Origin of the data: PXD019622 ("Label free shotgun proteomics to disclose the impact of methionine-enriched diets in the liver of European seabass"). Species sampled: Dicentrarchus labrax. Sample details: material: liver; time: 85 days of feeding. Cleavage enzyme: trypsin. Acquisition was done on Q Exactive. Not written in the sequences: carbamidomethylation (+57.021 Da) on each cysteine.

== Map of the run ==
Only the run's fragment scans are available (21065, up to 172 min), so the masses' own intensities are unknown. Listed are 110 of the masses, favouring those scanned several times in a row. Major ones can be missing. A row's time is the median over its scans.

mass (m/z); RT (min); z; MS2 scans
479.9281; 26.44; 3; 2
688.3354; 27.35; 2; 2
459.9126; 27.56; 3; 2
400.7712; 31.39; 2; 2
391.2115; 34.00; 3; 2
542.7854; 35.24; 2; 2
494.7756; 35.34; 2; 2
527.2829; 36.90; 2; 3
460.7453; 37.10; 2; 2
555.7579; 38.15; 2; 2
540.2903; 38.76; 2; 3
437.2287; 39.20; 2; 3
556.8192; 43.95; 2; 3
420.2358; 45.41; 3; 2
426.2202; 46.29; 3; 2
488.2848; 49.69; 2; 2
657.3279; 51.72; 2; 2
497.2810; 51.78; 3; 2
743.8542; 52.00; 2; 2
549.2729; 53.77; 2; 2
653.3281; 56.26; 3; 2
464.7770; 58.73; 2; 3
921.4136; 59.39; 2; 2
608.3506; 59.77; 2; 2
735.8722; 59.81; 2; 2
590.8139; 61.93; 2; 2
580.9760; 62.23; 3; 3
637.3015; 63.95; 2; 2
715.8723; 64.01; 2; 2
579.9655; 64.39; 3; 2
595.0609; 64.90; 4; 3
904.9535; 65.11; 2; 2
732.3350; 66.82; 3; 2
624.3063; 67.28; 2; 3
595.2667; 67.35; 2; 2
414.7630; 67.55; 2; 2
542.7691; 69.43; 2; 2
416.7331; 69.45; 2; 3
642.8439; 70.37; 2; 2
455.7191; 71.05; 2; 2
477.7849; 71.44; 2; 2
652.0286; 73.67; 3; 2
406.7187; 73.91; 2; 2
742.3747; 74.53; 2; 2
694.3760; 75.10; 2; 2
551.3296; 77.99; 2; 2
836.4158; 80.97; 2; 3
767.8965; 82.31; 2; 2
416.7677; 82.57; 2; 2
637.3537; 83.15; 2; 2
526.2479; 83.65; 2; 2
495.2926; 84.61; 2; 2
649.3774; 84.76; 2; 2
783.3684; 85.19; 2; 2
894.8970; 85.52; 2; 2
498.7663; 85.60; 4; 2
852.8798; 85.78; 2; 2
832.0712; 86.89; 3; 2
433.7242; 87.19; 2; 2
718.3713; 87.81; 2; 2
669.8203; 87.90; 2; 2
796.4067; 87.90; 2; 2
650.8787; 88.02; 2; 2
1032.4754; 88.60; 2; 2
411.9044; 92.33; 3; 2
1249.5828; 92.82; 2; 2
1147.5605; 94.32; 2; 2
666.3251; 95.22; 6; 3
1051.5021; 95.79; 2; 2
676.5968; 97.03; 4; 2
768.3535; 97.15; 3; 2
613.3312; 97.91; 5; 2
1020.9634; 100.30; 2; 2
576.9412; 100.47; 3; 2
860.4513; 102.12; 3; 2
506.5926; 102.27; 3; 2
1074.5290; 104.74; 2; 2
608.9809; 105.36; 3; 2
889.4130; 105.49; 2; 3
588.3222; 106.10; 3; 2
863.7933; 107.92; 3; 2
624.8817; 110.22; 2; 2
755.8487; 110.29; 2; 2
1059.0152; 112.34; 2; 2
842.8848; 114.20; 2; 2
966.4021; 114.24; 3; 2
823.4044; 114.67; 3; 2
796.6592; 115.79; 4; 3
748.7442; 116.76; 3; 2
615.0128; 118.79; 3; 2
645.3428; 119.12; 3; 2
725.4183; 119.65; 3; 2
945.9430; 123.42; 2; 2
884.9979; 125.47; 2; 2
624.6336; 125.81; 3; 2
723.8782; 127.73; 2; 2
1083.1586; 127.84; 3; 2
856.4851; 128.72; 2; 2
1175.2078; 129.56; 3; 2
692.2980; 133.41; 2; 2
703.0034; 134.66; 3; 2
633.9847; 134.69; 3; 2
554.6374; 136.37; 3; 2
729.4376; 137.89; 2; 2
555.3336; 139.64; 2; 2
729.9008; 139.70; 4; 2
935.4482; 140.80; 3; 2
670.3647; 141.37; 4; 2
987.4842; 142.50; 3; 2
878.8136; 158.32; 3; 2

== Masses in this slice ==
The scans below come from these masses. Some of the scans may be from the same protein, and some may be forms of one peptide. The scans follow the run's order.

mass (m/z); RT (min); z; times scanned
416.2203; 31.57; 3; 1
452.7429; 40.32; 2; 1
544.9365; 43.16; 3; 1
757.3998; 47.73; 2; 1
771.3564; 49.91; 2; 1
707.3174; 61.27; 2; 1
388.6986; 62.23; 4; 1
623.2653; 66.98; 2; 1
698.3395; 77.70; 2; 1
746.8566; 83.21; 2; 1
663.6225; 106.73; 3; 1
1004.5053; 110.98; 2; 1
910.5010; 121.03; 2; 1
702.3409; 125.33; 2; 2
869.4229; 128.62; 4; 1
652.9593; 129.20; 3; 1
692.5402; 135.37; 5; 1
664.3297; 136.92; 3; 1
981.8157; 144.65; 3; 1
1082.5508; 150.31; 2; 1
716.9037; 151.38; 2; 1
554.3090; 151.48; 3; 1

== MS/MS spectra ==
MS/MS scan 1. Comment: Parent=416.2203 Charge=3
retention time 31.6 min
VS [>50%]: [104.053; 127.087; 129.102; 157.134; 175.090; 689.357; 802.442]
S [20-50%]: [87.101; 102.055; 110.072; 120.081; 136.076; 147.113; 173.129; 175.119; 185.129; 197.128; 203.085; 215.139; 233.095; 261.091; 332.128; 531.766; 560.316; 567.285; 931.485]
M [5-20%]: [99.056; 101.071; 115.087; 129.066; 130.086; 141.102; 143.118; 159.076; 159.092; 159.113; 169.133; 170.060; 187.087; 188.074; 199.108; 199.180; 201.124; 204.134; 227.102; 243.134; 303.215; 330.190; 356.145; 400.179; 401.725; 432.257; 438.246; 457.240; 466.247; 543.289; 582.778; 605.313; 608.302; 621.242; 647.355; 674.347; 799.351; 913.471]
Candidate: LAMELEQERK
Match confidence: 99%
Ion assignments:
mz,ion
157.13,a2
104.05,imm. M
689.36,y5
175.09,int(AM-CO)
802.44,y6
129.10,y1-H2O
560.32,y4
185.13,b2
261.09,int(ME)
931.49,y7
233.10,int(ME-CO)
203.09,int(AM)
147.11,y1
531.77,y8(2+)
215.14,int(EL-CO)
567.29,y9(2+)
332.13,int(AME)
102.06,imm. E
457.24,y7-H2O(2+)
130.09,y1-NH3
303.22,y2
466.25,y7(2+)
401.73,y6(2+)
101.07,imm. Q
432.26,y3
243.13,int(EL)
543.29,y4-NH3
913.47,y7-H2O

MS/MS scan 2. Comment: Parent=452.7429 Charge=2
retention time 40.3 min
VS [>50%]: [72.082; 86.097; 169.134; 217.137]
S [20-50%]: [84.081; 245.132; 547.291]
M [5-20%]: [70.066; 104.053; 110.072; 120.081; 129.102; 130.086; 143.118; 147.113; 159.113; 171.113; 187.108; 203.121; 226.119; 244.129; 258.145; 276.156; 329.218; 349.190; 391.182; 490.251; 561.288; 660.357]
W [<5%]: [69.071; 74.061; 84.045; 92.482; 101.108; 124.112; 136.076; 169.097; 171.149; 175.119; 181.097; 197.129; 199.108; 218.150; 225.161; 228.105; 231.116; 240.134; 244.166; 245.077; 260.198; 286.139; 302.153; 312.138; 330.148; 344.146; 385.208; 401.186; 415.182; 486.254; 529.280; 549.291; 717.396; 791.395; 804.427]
Candidate: LMVAVDEK
Match confidence: 99%
Ion assignments:
mz,ion
72.08,imm. V
86.10,imm. L/I
217.14,a2
84.08,imm. K-NH3
245.13,b2
660.36,y6
129.10,y1-H2O
276.16,y2
147.11,y1
258.15,y2-H2O
561.29,y5
391.18,y3
143.12,int(VA-CO)
171.11,int(VA)
490.25,y4
104.05,imm. M
130.09,y1-NH3
203.12,int(MV-CO)
286.14,int(AVD)
245.08,int(DE)
344.15,int(VDE)
415.18,int(AVDE)
302.15,int(MVA)
791.40,y7
385.21,int(VAVD)
101.11,imm. K
84.05,imm. E-H2O
231.12,int(MV)

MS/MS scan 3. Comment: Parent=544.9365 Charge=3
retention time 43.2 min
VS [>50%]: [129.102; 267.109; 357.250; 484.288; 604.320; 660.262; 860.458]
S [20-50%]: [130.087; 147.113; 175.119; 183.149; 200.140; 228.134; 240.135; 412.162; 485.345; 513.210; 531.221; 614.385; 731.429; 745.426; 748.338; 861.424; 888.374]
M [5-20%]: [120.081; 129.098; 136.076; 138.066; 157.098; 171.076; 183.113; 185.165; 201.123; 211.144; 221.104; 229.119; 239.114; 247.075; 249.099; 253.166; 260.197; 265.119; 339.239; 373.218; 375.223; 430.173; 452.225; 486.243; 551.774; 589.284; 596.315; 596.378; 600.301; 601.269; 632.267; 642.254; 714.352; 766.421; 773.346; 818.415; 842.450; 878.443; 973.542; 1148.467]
Candidate: HEYTELDMEKPLK
Match confidence: 99%
Ion assignments:
mz,ion
129.10,y1-H2O
357.25,y3
660.26,b5
267.11,b2
860.46,y7
147.11,y1
513.21,b4-H2O
130.09,y1-NH3
745.43,y6
614.39,y5
485.35,y4
888.37,b7
412.16,b3-H2O
531.22,b4
183.15,int(PL-CO)
642.25,b5-H2O
249.10,b2-H2O
229.12,int(LD)
773.35,b6
201.12,int(LD-CO)
211.14,int(PL)
239.11,a2
260.20,y2
430.17,b3
136.08,imm. Y
339.24,y3-H2O
265.12,int(YT)
373.22,y6(2+)
973.54,y8
842.45,y7-H2O
596.38,y5-H2O
247.08,int(DM)
632.27,a5
1148.47,b9
Looks chimeric with: LRVDPANFR (2+), giving y1 175.12, b4 484.29, y5 604.32, b7 766.42, y7 818.42

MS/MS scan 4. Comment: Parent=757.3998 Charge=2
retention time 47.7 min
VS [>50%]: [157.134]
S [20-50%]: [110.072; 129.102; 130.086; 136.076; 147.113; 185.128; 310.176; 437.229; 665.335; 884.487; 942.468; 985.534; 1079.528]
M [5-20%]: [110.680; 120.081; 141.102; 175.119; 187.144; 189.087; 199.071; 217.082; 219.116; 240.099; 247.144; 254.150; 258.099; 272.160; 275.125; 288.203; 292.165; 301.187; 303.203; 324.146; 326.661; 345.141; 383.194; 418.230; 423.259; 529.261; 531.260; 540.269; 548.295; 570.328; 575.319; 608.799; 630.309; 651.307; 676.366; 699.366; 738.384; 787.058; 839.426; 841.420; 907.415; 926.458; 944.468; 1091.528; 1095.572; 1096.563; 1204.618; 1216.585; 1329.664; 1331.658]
Candidate: AISEQTGKEFLYK
Match confidence: 99%
Ion assignments:
mz,ion
157.13,a2
147.11,y1
185.13,b2
310.18,y2
129.10,y1-H2O
136.08,imm. Y
985.53,y8
884.49,y7
130.09,y1-NH3
665.34,y11(2+)
217.08,int(SE)
1329.66,y11
570.33,y4
254.15,b3-H2O
120.08,imm. F
272.16,b3
345.14,int(SEQ)
944.47,b9
423.26,y3
1091.53,b10
292.17,y2-H2O
1096.56,y9-NH3
199.07,int(SE-H2O)
383.19,b4-H2O
699.37,y5
1204.62,b11
630.31,b6
548.30,y9-H2O(2+)
926.46,b9-H2O
529.26,b5
189.09,int(SE-CO)

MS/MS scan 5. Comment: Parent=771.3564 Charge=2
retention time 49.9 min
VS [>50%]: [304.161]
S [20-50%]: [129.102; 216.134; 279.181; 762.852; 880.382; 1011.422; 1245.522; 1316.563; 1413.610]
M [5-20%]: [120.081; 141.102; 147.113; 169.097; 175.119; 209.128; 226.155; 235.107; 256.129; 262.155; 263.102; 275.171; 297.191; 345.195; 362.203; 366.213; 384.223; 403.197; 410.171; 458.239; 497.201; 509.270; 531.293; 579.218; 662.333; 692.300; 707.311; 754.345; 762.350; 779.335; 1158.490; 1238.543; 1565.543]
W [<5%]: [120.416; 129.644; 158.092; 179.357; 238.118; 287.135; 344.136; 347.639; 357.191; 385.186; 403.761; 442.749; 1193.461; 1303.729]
Candidate: KPASFMTSICDER
Match confidence: 99%
Ion assignments:
mz,ion
304.16,y2
1011.42,y8
880.38,y7
1413.61,y12
1245.52,y10
279.18,b3-H2O
1316.56,y11
1158.49,y9
256.13,int(PAS)
779.34,y6
175.12,y1
297.19,b3
120.08,imm. F
226.16,b2
235.11,int(SF)
141.10,int(PA-CO)
579.22,y4
169.10,int(PA)
1238.54,b11
692.30,y5
531.29,b5
209.13,b2-NH3
403.20,int(PASF)
762.35,p-H2O(2+)
707.31,y12(2+)
366.21,b4-H2O
662.33,b6
384.22,b4
287.14,y2-NH3
158.09,y1-NH3
238.12,int(PAS-H2O)

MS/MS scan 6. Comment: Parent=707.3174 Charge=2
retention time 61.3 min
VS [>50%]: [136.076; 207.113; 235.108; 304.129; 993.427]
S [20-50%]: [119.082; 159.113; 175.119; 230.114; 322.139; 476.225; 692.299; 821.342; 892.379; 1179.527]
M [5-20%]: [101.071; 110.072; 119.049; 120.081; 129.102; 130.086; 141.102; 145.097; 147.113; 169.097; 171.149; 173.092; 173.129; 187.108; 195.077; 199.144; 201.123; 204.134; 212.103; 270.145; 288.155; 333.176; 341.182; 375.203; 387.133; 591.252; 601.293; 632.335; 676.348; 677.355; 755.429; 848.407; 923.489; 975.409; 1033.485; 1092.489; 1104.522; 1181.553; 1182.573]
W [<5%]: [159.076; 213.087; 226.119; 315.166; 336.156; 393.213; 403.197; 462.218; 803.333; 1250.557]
Candidate: YASVTAETDWDR
Match confidence: 99%
Ion assignments:
mz,ion
136.08,imm. Y
993.43,y8
207.11,a2
235.11,b2
304.13,b3-H2O
892.38,y7
175.12,y1
821.34,y6
476.23,y3
322.14,b3
1179.53,y10
692.30,y5
159.11,int(SV-CO)
1092.49,y9
187.11,int(SV)
169.10,int(SV-H2O)
591.25,y4
270.15,int(SVT-H2O)
975.41,y8-H2O
173.09,int(TA)
145.10,int(TA-CO)
201.12,int(VT)
288.16,int(SVT)
173.13,int(VT-CO)
403.20,b4-H2O
159.08,int(AS)
1250.56,y11
803.33,y6-H2O

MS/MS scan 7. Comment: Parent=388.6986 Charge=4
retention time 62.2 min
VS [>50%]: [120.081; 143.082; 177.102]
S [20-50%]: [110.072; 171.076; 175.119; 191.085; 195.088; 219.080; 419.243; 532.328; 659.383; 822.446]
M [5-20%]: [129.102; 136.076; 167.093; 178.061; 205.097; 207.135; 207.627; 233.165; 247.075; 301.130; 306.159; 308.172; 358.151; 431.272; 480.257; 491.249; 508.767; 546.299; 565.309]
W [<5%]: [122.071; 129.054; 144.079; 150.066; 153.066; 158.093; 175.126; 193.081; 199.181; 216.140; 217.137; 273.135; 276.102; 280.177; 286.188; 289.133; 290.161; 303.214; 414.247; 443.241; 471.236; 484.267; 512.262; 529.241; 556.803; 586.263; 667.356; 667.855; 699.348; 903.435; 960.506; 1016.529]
Candidate: SMGFIGHYLDQKR
Match confidence: 99%
Ion assignments:
mz,ion
120.08,imm. F
177.10,int(GF-CO)
822.45,y6
191.09,a2
175.12,y1
219.08,b2
110.07,imm. H
195.09,int(GH)
659.38,y5
508.77,y8(2+)
207.63,y3-NH3(2+)
431.27,y3
480.26,y7(2+)
358.15,int(GHY)
546.30,y4
565.31,y9(2+)
308.17,int(IGH)
136.08,imm. Y
167.09,int(GH-CO)
205.10,int(GF)
301.13,int(HY)
273.14,int(HY-CO)
471.24,int(IGHY)
303.21,y2
286.19,y2-NH3
1016.53,y8
216.14,y3(2+)
414.25,y3-NH3
276.10,b3
529.24,int(HYLD)
158.09,y1-NH3
667.36,y11(2+)

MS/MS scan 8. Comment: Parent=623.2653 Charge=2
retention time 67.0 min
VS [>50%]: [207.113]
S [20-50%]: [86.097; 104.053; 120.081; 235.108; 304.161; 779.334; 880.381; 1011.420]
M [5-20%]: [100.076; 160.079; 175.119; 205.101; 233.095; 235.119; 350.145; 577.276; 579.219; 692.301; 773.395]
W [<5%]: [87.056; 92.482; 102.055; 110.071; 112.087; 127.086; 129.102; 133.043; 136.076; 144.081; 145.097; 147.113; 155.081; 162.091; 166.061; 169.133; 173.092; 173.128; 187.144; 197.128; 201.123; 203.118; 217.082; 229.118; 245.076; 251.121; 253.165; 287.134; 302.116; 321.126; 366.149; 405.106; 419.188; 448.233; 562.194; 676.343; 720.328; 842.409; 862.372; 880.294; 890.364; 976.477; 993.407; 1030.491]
Relative to scan 5, this peptide measures about 296.18 Da lighter. The peaks in common include that scan's y1, y2, y4, y5, y6, y7 and y8. Moved by the same mass: scan 5's b5 to 235.11 (b2 here), b6 to 366.15 (b3 here).
Candidate: SFMTSICDER
Match confidence: 99%
Ion assignments:
mz,ion
207.11,a2
235.11,b2
880.38,y7
304.16,y2
779.33,y6
86.10,imm. L/I
120.08,imm. F
104.05,imm. M
1011.42,y8
175.12,y1
579.22,y4
692.30,y5
233.10,int(MT)
205.10,int(MT-CO)
102.06,imm. E
173.13,int(SI-CO)
993.41,y8-H2O
562.19,y4-NH3
419.19,y3
245.08,int(DE)
366.15,b3
201.12,int(SI)
217.08,int(DE-CO)
133.04,imm. C(cam)
112.09,imm. R-NH3
287.13,y2-NH3
405.11,int(CDE)
862.37,y7-H2O

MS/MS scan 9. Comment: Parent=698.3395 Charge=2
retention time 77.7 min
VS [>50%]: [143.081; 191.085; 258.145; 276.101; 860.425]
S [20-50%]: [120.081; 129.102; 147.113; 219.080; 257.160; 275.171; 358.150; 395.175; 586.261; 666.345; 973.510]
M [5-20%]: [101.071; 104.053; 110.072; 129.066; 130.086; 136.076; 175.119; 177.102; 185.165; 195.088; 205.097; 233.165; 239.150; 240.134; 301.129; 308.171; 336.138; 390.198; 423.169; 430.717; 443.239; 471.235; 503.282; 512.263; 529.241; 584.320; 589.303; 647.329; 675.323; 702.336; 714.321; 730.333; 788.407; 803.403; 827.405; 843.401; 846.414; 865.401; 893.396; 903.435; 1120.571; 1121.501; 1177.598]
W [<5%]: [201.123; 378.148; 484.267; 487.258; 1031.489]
Relative to scan 7, the neutral mass is about 156.10 Da lighter. Recurring here: that scan's b2 and b3. Shifted by that mass: that scan's y2 to 147.11 (y1 here), y3 to 275.17 (y2 here), y4 to 390.20 (y3 here), y5 to 503.28 (y4 here), y6 to 666.35 (y5 here).
Candidate: SMGFIGHYLDQK
Match confidence: 99%
Ion assignments:
mz,ion
191.09,a2
276.10,b3
258.15,y2-NH3
860.43,y7
219.08,b2
395.18,a4
275.17,y2
129.10,y1-H2O
257.16,y2-H2O
120.08,imm. F
666.35,y5
147.11,y1
973.51,y8
358.15,int(GHY)
423.17,b4
1177.60,y10
110.07,imm. H
177.10,int(GF-CO)
130.09,y1-NH3
503.28,y4
390.20,y3
195.09,int(GH)
803.40,y6
1121.50,b10
471.24,int(IGHY)
529.24,int(HYLD)
730.33,b7
301.13,int(HY)
702.34,a7
589.30,y10(2+)
893.40,b8
205.10,int(GF)
101.07,imm. Q
308.17,int(IGH)
336.14,int(MGF)
136.08,imm. Y
865.40,a8
104.05,imm. M
843.40,y7-NH3
1120.57,y9
430.72,y7(2+)
487.26,y8(2+)

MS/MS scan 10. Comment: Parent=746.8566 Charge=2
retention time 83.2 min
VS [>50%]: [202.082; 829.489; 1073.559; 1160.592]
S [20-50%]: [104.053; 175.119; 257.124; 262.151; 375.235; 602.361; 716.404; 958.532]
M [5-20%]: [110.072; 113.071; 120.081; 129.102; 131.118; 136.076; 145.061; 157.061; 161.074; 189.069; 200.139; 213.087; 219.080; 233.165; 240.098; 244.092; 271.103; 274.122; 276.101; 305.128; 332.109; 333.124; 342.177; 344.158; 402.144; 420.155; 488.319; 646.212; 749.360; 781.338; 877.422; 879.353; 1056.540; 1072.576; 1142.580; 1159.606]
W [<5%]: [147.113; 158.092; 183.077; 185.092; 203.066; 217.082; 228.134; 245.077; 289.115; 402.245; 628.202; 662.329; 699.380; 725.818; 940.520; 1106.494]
Candidate: SGGMSN(deam)ELNNIISR
Match confidence: 99%
Ion assignments:
mz,ion
202.08,b3
829.49,y7
1160.59,y10
1073.56,y9
375.24,y3
716.40,y6
104.05,imm. M
262.15,y2
958.53,y8
175.12,y1
602.36,y5
488.32,y4
145.06,b2
333.12,b4
305.13,a4
1142.58,y10-H2O
219.08,int(MS)
1056.54,y9-NH3
402.14,b5-H2O
420.16,b5
161.07,int(GM-CO)
276.10,int(GMS)
342.18,int(LNN)
646.21,b7-H2O
200.14,int(LN-CO)
332.11,int(SN(deam)E)
189.07,int(GM)
699.38,y6-NH3
158.09,y1-NH3
940.52,y8-H2O
217.08,int(N(deam)E-CO)
228.13,int(LN)
245.08,int(N(deam)E)
203.07,int(SN(deam))

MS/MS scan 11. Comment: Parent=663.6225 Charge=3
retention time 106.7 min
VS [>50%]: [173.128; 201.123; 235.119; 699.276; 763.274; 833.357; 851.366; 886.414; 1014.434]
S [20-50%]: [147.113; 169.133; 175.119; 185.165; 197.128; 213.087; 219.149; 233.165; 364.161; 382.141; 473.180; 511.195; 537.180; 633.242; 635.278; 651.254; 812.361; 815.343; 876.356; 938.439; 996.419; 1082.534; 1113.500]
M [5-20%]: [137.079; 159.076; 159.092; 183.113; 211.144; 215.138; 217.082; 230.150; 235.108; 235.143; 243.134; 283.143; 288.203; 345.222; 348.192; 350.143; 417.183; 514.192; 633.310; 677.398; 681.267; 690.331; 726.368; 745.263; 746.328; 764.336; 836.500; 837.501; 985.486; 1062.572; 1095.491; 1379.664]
Candidate: HPWDDISYVLPEHM(ox)SM(ox)
Match confidence: 98%
Ion assignments:
mz,ion
763.27,y6
833.36,b7-H2O
699.28,y6-CH4SO
1014.43,b8
235.12,b2
851.37,b7
996.42,b8-H2O
876.36,y7
812.36,y7-CH4SO
473.18,y4-CH4SO
1113.50,b9
537.18,y4
364.16,int(PEH)
382.14,y6(2+)
511.20,int(PEHM(ox))
651.25,b5
633.24,b5-H2O
1095.49,b9-H2O
159.09,imm. W
764.34,b6
514.19,int(PWDD)
745.26,y6-H2O
746.33,b6-H2O
350.14,y6-CH4SO(2+)
417.18,b7-H2O(2+)

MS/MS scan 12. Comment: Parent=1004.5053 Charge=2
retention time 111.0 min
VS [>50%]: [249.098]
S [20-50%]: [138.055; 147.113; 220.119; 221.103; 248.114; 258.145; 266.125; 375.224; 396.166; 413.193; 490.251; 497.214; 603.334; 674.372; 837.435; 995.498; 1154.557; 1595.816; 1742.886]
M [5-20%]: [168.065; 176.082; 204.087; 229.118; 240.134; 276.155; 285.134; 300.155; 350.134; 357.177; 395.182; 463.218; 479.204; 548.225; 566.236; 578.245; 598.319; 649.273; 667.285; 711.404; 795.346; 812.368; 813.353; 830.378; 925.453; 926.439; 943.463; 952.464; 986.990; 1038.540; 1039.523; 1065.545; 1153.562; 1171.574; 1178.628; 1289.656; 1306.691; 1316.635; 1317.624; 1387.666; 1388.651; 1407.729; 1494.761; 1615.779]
Candidate: QHFTSTQLLDYALDVEK
Match confidence: 99%
Ion assignments:
mz,ion
249.10,b2-NH3
248.11,b2-H2O
266.13,b2
396.17,b3-NH3
837.44,y7
413.19,b3
375.22,y3
490.25,y4
1595.82,y14
603.33,y5
497.21,b4-NH3
1154.56,b10-NH3
1742.89,y15
674.37,y6
147.11,y1
258.15,y2-H2O
995.50,p-H2O(2+)
952.46,y8
1065.55,y9
276.16,y2
926.44,b8-NH3
1178.63,y10
813.35,b7-NH3
1407.73,y12
1494.76,y13
1153.56,b10-H2O
463.22,int(LDYA)
1615.78,b14-H2O
1039.52,b9-NH3
395.18,b3-H2O
812.37,b7-H2O
300.16,int(ALD)
285.13,int(HF)
1306.69,y11
1387.67,b12-H2O
925.45,b8-H2O
1388.65,b12-NH3
943.46,b8
830.38,b7
1171.57,b10
1289.66,y11-NH3
1038.54,b9-H2O
1316.64,b11-H2O
350.13,int(DYA)
229.12,int(LD)

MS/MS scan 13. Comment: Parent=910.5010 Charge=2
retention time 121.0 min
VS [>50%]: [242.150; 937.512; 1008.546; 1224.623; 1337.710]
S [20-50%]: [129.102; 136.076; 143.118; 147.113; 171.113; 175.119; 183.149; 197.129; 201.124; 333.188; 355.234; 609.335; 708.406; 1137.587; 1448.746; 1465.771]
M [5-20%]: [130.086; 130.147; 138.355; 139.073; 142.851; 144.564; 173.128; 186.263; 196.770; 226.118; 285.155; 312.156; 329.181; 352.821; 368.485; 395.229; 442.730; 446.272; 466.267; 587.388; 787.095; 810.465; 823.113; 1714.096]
Candidate: unassigned

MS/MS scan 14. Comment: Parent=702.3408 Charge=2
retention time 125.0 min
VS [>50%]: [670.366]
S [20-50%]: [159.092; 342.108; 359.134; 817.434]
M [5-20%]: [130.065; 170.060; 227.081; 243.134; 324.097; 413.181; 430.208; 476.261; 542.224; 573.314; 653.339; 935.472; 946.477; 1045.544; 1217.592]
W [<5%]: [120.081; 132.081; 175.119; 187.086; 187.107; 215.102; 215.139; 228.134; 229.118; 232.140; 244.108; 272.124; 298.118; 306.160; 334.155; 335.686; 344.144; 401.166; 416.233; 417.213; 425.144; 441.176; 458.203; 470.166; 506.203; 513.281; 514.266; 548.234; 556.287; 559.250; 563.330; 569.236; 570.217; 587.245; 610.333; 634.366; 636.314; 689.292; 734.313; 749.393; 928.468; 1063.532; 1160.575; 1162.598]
Candidate: WGDVEFPPPFGR
Match confidence: 99%
Ion assignments:
mz,ion
670.37,y6
817.43,y7
159.09,imm. W
359.13,b3
946.48,y8
573.31,y5
430.21,a4
476.26,y4
653.34,y6-NH3
1045.54,y9
1217.59,y11
229.12,int(VE)
175.12,y1
187.11,int(DV-CO)
401.17,int(GDVE)
556.29,y5-NH3
120.08,imm. F
244.11,b2
928.47,y8-H2O
587.25,b5
272.12,int(GDV)
1160.58,y10
514.27,y9-H2O(2+)
734.31,b6
458.20,b4
344.14,int(DVE)
335.69,y6(2+)
215.10,int(DV)
232.14,y2
559.25,a5
569.24,b5-H2O

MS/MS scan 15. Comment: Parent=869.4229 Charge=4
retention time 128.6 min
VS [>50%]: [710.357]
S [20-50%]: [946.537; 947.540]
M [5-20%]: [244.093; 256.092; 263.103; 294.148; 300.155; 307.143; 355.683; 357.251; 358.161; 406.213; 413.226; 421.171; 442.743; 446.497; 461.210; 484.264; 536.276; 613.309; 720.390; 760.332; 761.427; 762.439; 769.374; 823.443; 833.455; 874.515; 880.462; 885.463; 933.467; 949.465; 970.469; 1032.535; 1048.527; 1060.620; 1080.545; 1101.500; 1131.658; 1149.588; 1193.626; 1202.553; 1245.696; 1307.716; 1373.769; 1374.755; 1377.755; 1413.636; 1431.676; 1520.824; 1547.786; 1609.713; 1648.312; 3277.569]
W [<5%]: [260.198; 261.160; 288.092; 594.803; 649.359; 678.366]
Candidate: SAFDSTM(ox)ETMQYPQIHTIAIIAEGIPEAHTR
Match confidence: 45%
Next best: SAFDSTMETM(ox)QYPQIHTIAIIAEGIPEAHTR, probability 45%
The doubt is over which residue is modified.
Ion assignments, taking the likeliest candidate:
mz,ion
710.36,y6
484.26,y4
1080.55,y10
355.68,y6(2+)
880.46,y8
1193.63,y11
823.44,y7
1431.68,b26(2+)
613.31,y5
300.16,int(EGI)
1377.76,y13
421.17,b4
413.23,y3
Looks chimeric with: LDEFITHNM(ox)TLDQVNDAIELMK (3+), giving b3 358.16, y8 933.47, b8 970.47, y9 1032.54

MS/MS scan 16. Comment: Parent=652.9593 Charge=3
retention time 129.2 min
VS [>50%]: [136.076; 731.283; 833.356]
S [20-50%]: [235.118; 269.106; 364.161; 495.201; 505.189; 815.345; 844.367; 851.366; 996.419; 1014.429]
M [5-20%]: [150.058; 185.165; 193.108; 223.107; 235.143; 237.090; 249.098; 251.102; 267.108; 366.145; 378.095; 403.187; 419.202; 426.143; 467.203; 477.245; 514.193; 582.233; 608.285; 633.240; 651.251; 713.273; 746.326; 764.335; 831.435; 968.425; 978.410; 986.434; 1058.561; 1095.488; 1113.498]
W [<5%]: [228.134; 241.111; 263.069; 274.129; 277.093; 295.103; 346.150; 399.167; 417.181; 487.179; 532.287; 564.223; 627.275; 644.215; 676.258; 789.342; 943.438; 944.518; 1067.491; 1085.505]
Against scan 11, the neutral mass is about 31.99 Da lighter. The peaks in common include scan 11's b2, b5, b6, b7, b8 and b9. Moved by the same mass, divided by the ion's charge: that scan's y4 to 505.19, y6 to 731.28, y6(2+) to 366.15, y7 to 844.37.
Candidate: HPWDDISYVLPEHMSM
Match confidence: 99%
Ion assignments:
mz,ion
136.08,imm. Y
731.28,y6
833.36,b7-H2O
1014.43,b8
235.12,b2
364.16,int(PEH)
505.19,y4
851.37,b7
844.37,y7
996.42,b8-H2O
269.11,int(HM)
495.20,int(PEHM)
633.24,b5-H2O
1113.50,b9
651.25,b5
582.23,int(PEHMS)
514.19,int(PWDD)
764.34,b6
267.11,int(EH)
1095.49,b9-H2O
403.19,b3-H2O
150.06,y1
746.33,b6-H2O
713.27,y6-H2O
366.15,y6(2+)
986.43,a8
237.09,y2
223.11,int(SY-CO)
249.10,int(EH-H2O)
477.25,int(LPEH)
251.10,int(SY)
487.18,y4-H2O
417.18,b7-H2O(2+)
346.15,int(PEH-H2O)
241.11,int(HM-CO)
399.17,int(PWD)
943.44,y8
1085.51,a9
627.28,int(PWDDI)

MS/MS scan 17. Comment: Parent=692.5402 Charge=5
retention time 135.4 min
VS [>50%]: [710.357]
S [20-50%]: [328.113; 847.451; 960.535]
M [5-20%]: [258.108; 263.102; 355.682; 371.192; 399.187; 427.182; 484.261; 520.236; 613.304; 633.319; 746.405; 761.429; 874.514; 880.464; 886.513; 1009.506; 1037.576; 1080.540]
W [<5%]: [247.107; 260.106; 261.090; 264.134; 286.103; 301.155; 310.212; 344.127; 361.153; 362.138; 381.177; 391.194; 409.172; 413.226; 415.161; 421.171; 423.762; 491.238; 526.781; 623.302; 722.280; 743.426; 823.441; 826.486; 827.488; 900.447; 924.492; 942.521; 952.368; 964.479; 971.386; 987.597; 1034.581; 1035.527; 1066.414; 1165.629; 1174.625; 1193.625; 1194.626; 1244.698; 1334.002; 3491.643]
Candidate: SAFDSTMETMQYPQIHTIAIIAEGIPEAHTR
Match confidence: 90%
Ion assignments:
mz,ion
710.36,y6
355.68,y6(2+)
880.46,y8
484.26,y4
1080.54,y10
258.11,int(AEG)
1009.51,y9
613.30,y5
371.19,int(IAEG)
263.10,int(FD)
823.44,y7
260.11,int(MQ)
1194.63,y11 M+1
1193.63,y11
421.17,b4
261.09,int(ME)
952.37,b9-H2O
361.15,int(TMQ)
722.28,b7-H2O
344.13,int(TME-H2O)
362.14,int(TME)
413.23,y3

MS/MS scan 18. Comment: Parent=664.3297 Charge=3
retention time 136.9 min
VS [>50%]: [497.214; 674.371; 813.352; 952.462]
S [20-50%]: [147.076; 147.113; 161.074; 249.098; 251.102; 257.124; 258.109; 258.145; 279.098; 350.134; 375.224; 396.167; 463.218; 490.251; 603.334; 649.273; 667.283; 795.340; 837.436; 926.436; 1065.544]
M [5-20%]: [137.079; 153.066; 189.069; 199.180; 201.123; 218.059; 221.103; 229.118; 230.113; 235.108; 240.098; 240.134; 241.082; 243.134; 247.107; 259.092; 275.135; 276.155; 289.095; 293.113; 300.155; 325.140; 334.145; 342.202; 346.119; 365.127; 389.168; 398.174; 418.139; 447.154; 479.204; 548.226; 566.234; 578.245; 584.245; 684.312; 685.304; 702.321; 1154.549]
Relative to scan 12, the neutral mass is about 17.03 Da lighter. Shared peaks include scan 12's y2, y3, y4, y5, y6, y7, y8 and y9. Shifted by that mass: scan 12's b2 to 249.10, b3 to 396.17, b7 to 813.35, b8 to 926.44, b10 to 1154.55.
Candidate: (pyro)-QHFTSTQLLDYALDVEK
Match confidence: 99%
Ion assignments:
mz,ion
952.46,y8
813.35,b7
497.21,b4
674.37,y6
795.34,b7-H2O
396.17,b3
837.44,y7
249.10,b2
603.33,y5
667.28,b6-H2O
926.44,b8
490.25,y4
350.13,int(DYA)
1065.54,y9
258.15,y2-H2O
147.11,y1
279.10,int(DY)
251.10,int(DY-CO)
375.22,y3
463.22,int(LDYA)
229.12,int(LD)
584.25,b5
566.23,b5-H2O
300.16,int(ALD)
1154.55,b10
235.11,int(YA)
201.12,int(LD-CO)
479.20,b4-H2O
221.10,a2
398.17,b7-H2O(2+)
276.16,y2
342.20,int(LLD)
230.11,int(TQ)
334.15,b6-H2O(2+)

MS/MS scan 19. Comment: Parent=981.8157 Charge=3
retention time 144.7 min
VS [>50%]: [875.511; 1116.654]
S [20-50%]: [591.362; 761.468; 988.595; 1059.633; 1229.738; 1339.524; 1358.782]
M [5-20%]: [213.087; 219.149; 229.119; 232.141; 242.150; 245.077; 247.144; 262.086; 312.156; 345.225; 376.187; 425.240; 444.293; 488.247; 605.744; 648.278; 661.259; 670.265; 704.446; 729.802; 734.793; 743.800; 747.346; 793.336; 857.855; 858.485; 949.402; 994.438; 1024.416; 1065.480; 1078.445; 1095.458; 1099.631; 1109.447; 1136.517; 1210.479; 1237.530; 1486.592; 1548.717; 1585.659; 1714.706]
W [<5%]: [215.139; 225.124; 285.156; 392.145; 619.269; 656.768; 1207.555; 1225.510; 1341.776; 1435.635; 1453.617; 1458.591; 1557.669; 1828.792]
Candidate: TCGGFTRDEADEFVEIGALNGIFVLGR
Match confidence: 99%
Ion assignments:
mz,ion
1116.65,y11
875.51,y8
988.60,y9
761.47,y7
1059.63,y10
591.36,y5
1339.52,b12
1229.74,y12
1358.78,y13
670.27,b12(2+)
232.14,y2
345.23,y3
1486.59,b13
1210.48,b11
743.80,b13(2+)
1714.71,b15
444.29,y4
1585.66,b14
605.74,b11(2+)
1099.63,y11-NH3
229.12,int(VE)
262.09,b2
734.79,b13-H2O(2+)
1095.46,b10
247.14,int(FV)
704.45,y6
793.34,b14(2+)
1024.42,b9
857.86,b15(2+)
245.08,int(DE)
858.49,y8-NH3
219.15,int(FV-CO)
242.15,int(IGA)
661.26,b12-H2O(2+)
376.19,int(EFV)
285.16,int(LNG)
1557.67,a14
392.15,int(DEF)
1458.59,a13

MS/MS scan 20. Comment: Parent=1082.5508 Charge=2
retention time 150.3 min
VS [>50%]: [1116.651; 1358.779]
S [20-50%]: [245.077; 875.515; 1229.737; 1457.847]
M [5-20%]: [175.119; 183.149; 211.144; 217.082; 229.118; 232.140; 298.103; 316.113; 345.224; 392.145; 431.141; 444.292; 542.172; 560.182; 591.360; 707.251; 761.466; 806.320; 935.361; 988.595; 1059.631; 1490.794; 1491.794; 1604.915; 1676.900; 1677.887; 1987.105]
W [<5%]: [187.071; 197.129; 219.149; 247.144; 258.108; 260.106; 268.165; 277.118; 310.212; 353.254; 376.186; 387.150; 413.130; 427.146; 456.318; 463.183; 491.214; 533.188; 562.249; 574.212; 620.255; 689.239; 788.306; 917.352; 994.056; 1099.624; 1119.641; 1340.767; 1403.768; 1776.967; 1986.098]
Relative to scan 19, this peptide measures about 779.34 Da lighter. The peaks in common include scan 19's y5, y7, y8, y9, y10, y11, y12 and y13. Moved by the same mass: that scan's b9 to 245.08 (b2 here), b10 to 316.11 (b3 here), b11 to 431.14 (b4 here), b12 to 560.18 (b5 here), b13 to 707.25 (b6 here).
Candidate: DEADEFVEIGALNGIFVLGR
Match confidence: 99%
Ion assignments:
mz,ion
1116.65,y11
1358.78,y13
1229.74,y12
245.08,b2
1457.85,y14
875.52,y8
1059.63,y10
591.36,y5
316.11,b3
988.60,y9
232.14,y2
761.47,y7
707.25,b6
345.22,y3
392.15,int(DEF)
560.18,b5
1604.92,y15
431.14,b4
217.08,a2
806.32,b7
444.29,y4
175.12,y1
935.36,b8
298.10,b3-H2O
542.17,b5-H2O
229.12,int(VE)
376.19,int(EFV)
463.18,int(ADEF)
277.12,int(EF)
1340.77,y13-H2O
689.24,b6-H2O
917.35,b8-H2O
1099.62,y11-NH3
247.14,int(FV)
491.21,int(DEFV)
413.13,b4-H2O
187.07,int(AD)
788.31,b7-H2O
219.15,int(FV-CO)

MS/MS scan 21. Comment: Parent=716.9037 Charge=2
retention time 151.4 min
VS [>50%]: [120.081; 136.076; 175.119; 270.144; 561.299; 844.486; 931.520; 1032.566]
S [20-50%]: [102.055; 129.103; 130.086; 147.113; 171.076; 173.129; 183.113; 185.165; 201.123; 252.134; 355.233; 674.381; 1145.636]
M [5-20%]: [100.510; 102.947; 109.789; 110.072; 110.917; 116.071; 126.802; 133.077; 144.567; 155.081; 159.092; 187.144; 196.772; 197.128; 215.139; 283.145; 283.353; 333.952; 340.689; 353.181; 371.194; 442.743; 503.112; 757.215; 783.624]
Candidate: ISSLTSGLLTIGDR
Match confidence: 99%
Ion assignments:
mz,ion
1032.57,y10
931.52,y9
270.14,b3-H2O
844.49,y8
175.12,y1
561.30,y5
173.13,a2
674.38,y6
183.11,b2-H2O
201.12,b2
187.14,int(LT-CO)
197.13,int(LT-H2O)
215.14,int(LT)

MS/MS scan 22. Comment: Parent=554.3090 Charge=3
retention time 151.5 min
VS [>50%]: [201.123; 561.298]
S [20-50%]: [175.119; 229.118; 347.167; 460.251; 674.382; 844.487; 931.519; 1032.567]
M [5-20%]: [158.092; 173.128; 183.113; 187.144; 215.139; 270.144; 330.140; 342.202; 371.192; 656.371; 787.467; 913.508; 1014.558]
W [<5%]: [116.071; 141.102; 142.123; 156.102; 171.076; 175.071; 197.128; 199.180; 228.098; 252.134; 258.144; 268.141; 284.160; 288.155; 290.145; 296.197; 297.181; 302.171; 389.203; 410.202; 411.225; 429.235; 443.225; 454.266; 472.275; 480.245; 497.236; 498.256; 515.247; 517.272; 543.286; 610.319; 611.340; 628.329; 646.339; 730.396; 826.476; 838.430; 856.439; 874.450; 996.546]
Relative to scan 21, this peptide measures about 228.11 Da heavier. The peaks in common include that scan's y1, y5, y6, y8, y9 and y10. Shifted by that mass: scan 21's b2 to 429.24 (b4 here).
Candidate: DLISSLTSGLLTIGDR
Match confidence: 99%
Ion assignments:
mz,ion
201.12,a2
561.30,y5
229.12,b2
674.38,y6
347.17,y3
460.25,y4
175.12,y1
931.52,y9
1032.57,y10
844.49,y8
187.14,int(LT-CO)
270.14,int(ISS-H2O)
342.20,b3
215.14,int(LT)
913.51,y9-H2O
330.14,y3-NH3
787.47,y7
158.09,y1-NH3
1014.56,y10-H2O
656.37,y6-H2O
826.48,y8-H2O
443.23,y4-NH3
498.26,b5-H2O
856.44,b9-H2O
389.20,int(SSLT)
411.23,b4-H2O
611.34,b6-H2O
284.16,int(SLT-H2O)
290.15,y2
175.07,int(SS)
258.14,int(SGL)
197.13,int(LT-H2O)
730.40,b7
288.16,int(ISS)
874.45,b9
429.24,b4
543.29,y5-H2O
302.17,int(SLT)

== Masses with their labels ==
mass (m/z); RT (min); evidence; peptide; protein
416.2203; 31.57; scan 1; LAMELEQERK; FERM domain-containing protein (A0A8C4ILA5)
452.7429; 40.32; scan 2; LMVAVDEK; a variant or close relative of ATP-citrate synthase (A0A8C4HXR0)
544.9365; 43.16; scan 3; HEYTELDMEKPLK; ubxn1
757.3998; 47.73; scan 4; AISEQTGKEFLYK; ATP-citrate synthase (A0A8C4HXR0)
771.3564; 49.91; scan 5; KPASFMTSICDER; ATP-citrate synthase (A0A8C4HXR0)
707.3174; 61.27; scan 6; YASVTAETDWDR; a variant or close relative of ATP-citrate synthase (A0A8C4HXR0)
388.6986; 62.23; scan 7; SMGFIGHYLDQKR; ATP-citrate synthase (A0A8C4HXR0)
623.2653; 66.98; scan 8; SFMTSICDER; ATP-citrate synthase (A0A8C4HXR0)
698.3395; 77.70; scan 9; SMGFIGHYLDQK; ATP-citrate synthase (A0A8C4HXR0)
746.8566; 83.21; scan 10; SGGMSN(deam)ELNNIISR; ATP-citrate synthase (A0A8C4HXR0)
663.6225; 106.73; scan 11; HPWDDISYVLPEHM(ox)SM(ox); ATP-citrate synthase (A0A8C4HXR0)
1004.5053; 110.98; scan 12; QHFTSTQLLDYALDVEK; ATP-citrate synthase (A0A8C4HXR0)
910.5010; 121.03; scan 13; unknown; -
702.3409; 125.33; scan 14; WGDVEFPPPFGR; ATP-citrate synthase (A0A8C4HXR0)
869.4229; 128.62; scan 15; SAFDSTM(ox)ETMQYPQIHTIAIIAEGIPEAHTR (site uncertain); ATP-citrate synthase (A0A8C4HXR0)
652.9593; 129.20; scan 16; HPWDDISYVLPEHMSM; ATP-citrate synthase (A0A8C4HXR0)
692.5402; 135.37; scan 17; SAFDSTMETMQYPQIHTIAIIAEGIPEAHTR; ATP-citrate synthase (A0A8C4HXR0)
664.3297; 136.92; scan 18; (pyro)-QHFTSTQLLDYALDVEK; ATP-citrate synthase (A0A8C4HXR0)
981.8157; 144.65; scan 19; TCGGFTRDEADEFVEIGALNGIFVLGR; ATP-citrate synthase (A0A8C4HXR0)
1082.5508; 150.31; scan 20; DEADEFVEIGALNGIFVLGR; ATP-citrate synthase (A0A8C4HXR0)
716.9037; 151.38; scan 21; ISSLTSGLLTIGDR; ATP-citrate synthase (A0A8C4HXR0)
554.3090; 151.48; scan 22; DLISSLTSGLLTIGDR; ATP-citrate synthase (A0A8C4HXR0)

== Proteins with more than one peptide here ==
- Scans 2, 4, 5, 6, 7, 8, 9, 10, 11, 12, 14, 15, 16, 17, 18, 19, 20, 21 and 22: 16 peptides of ATP-citrate synthase (A0A8C4HXR0) or of its close relatives.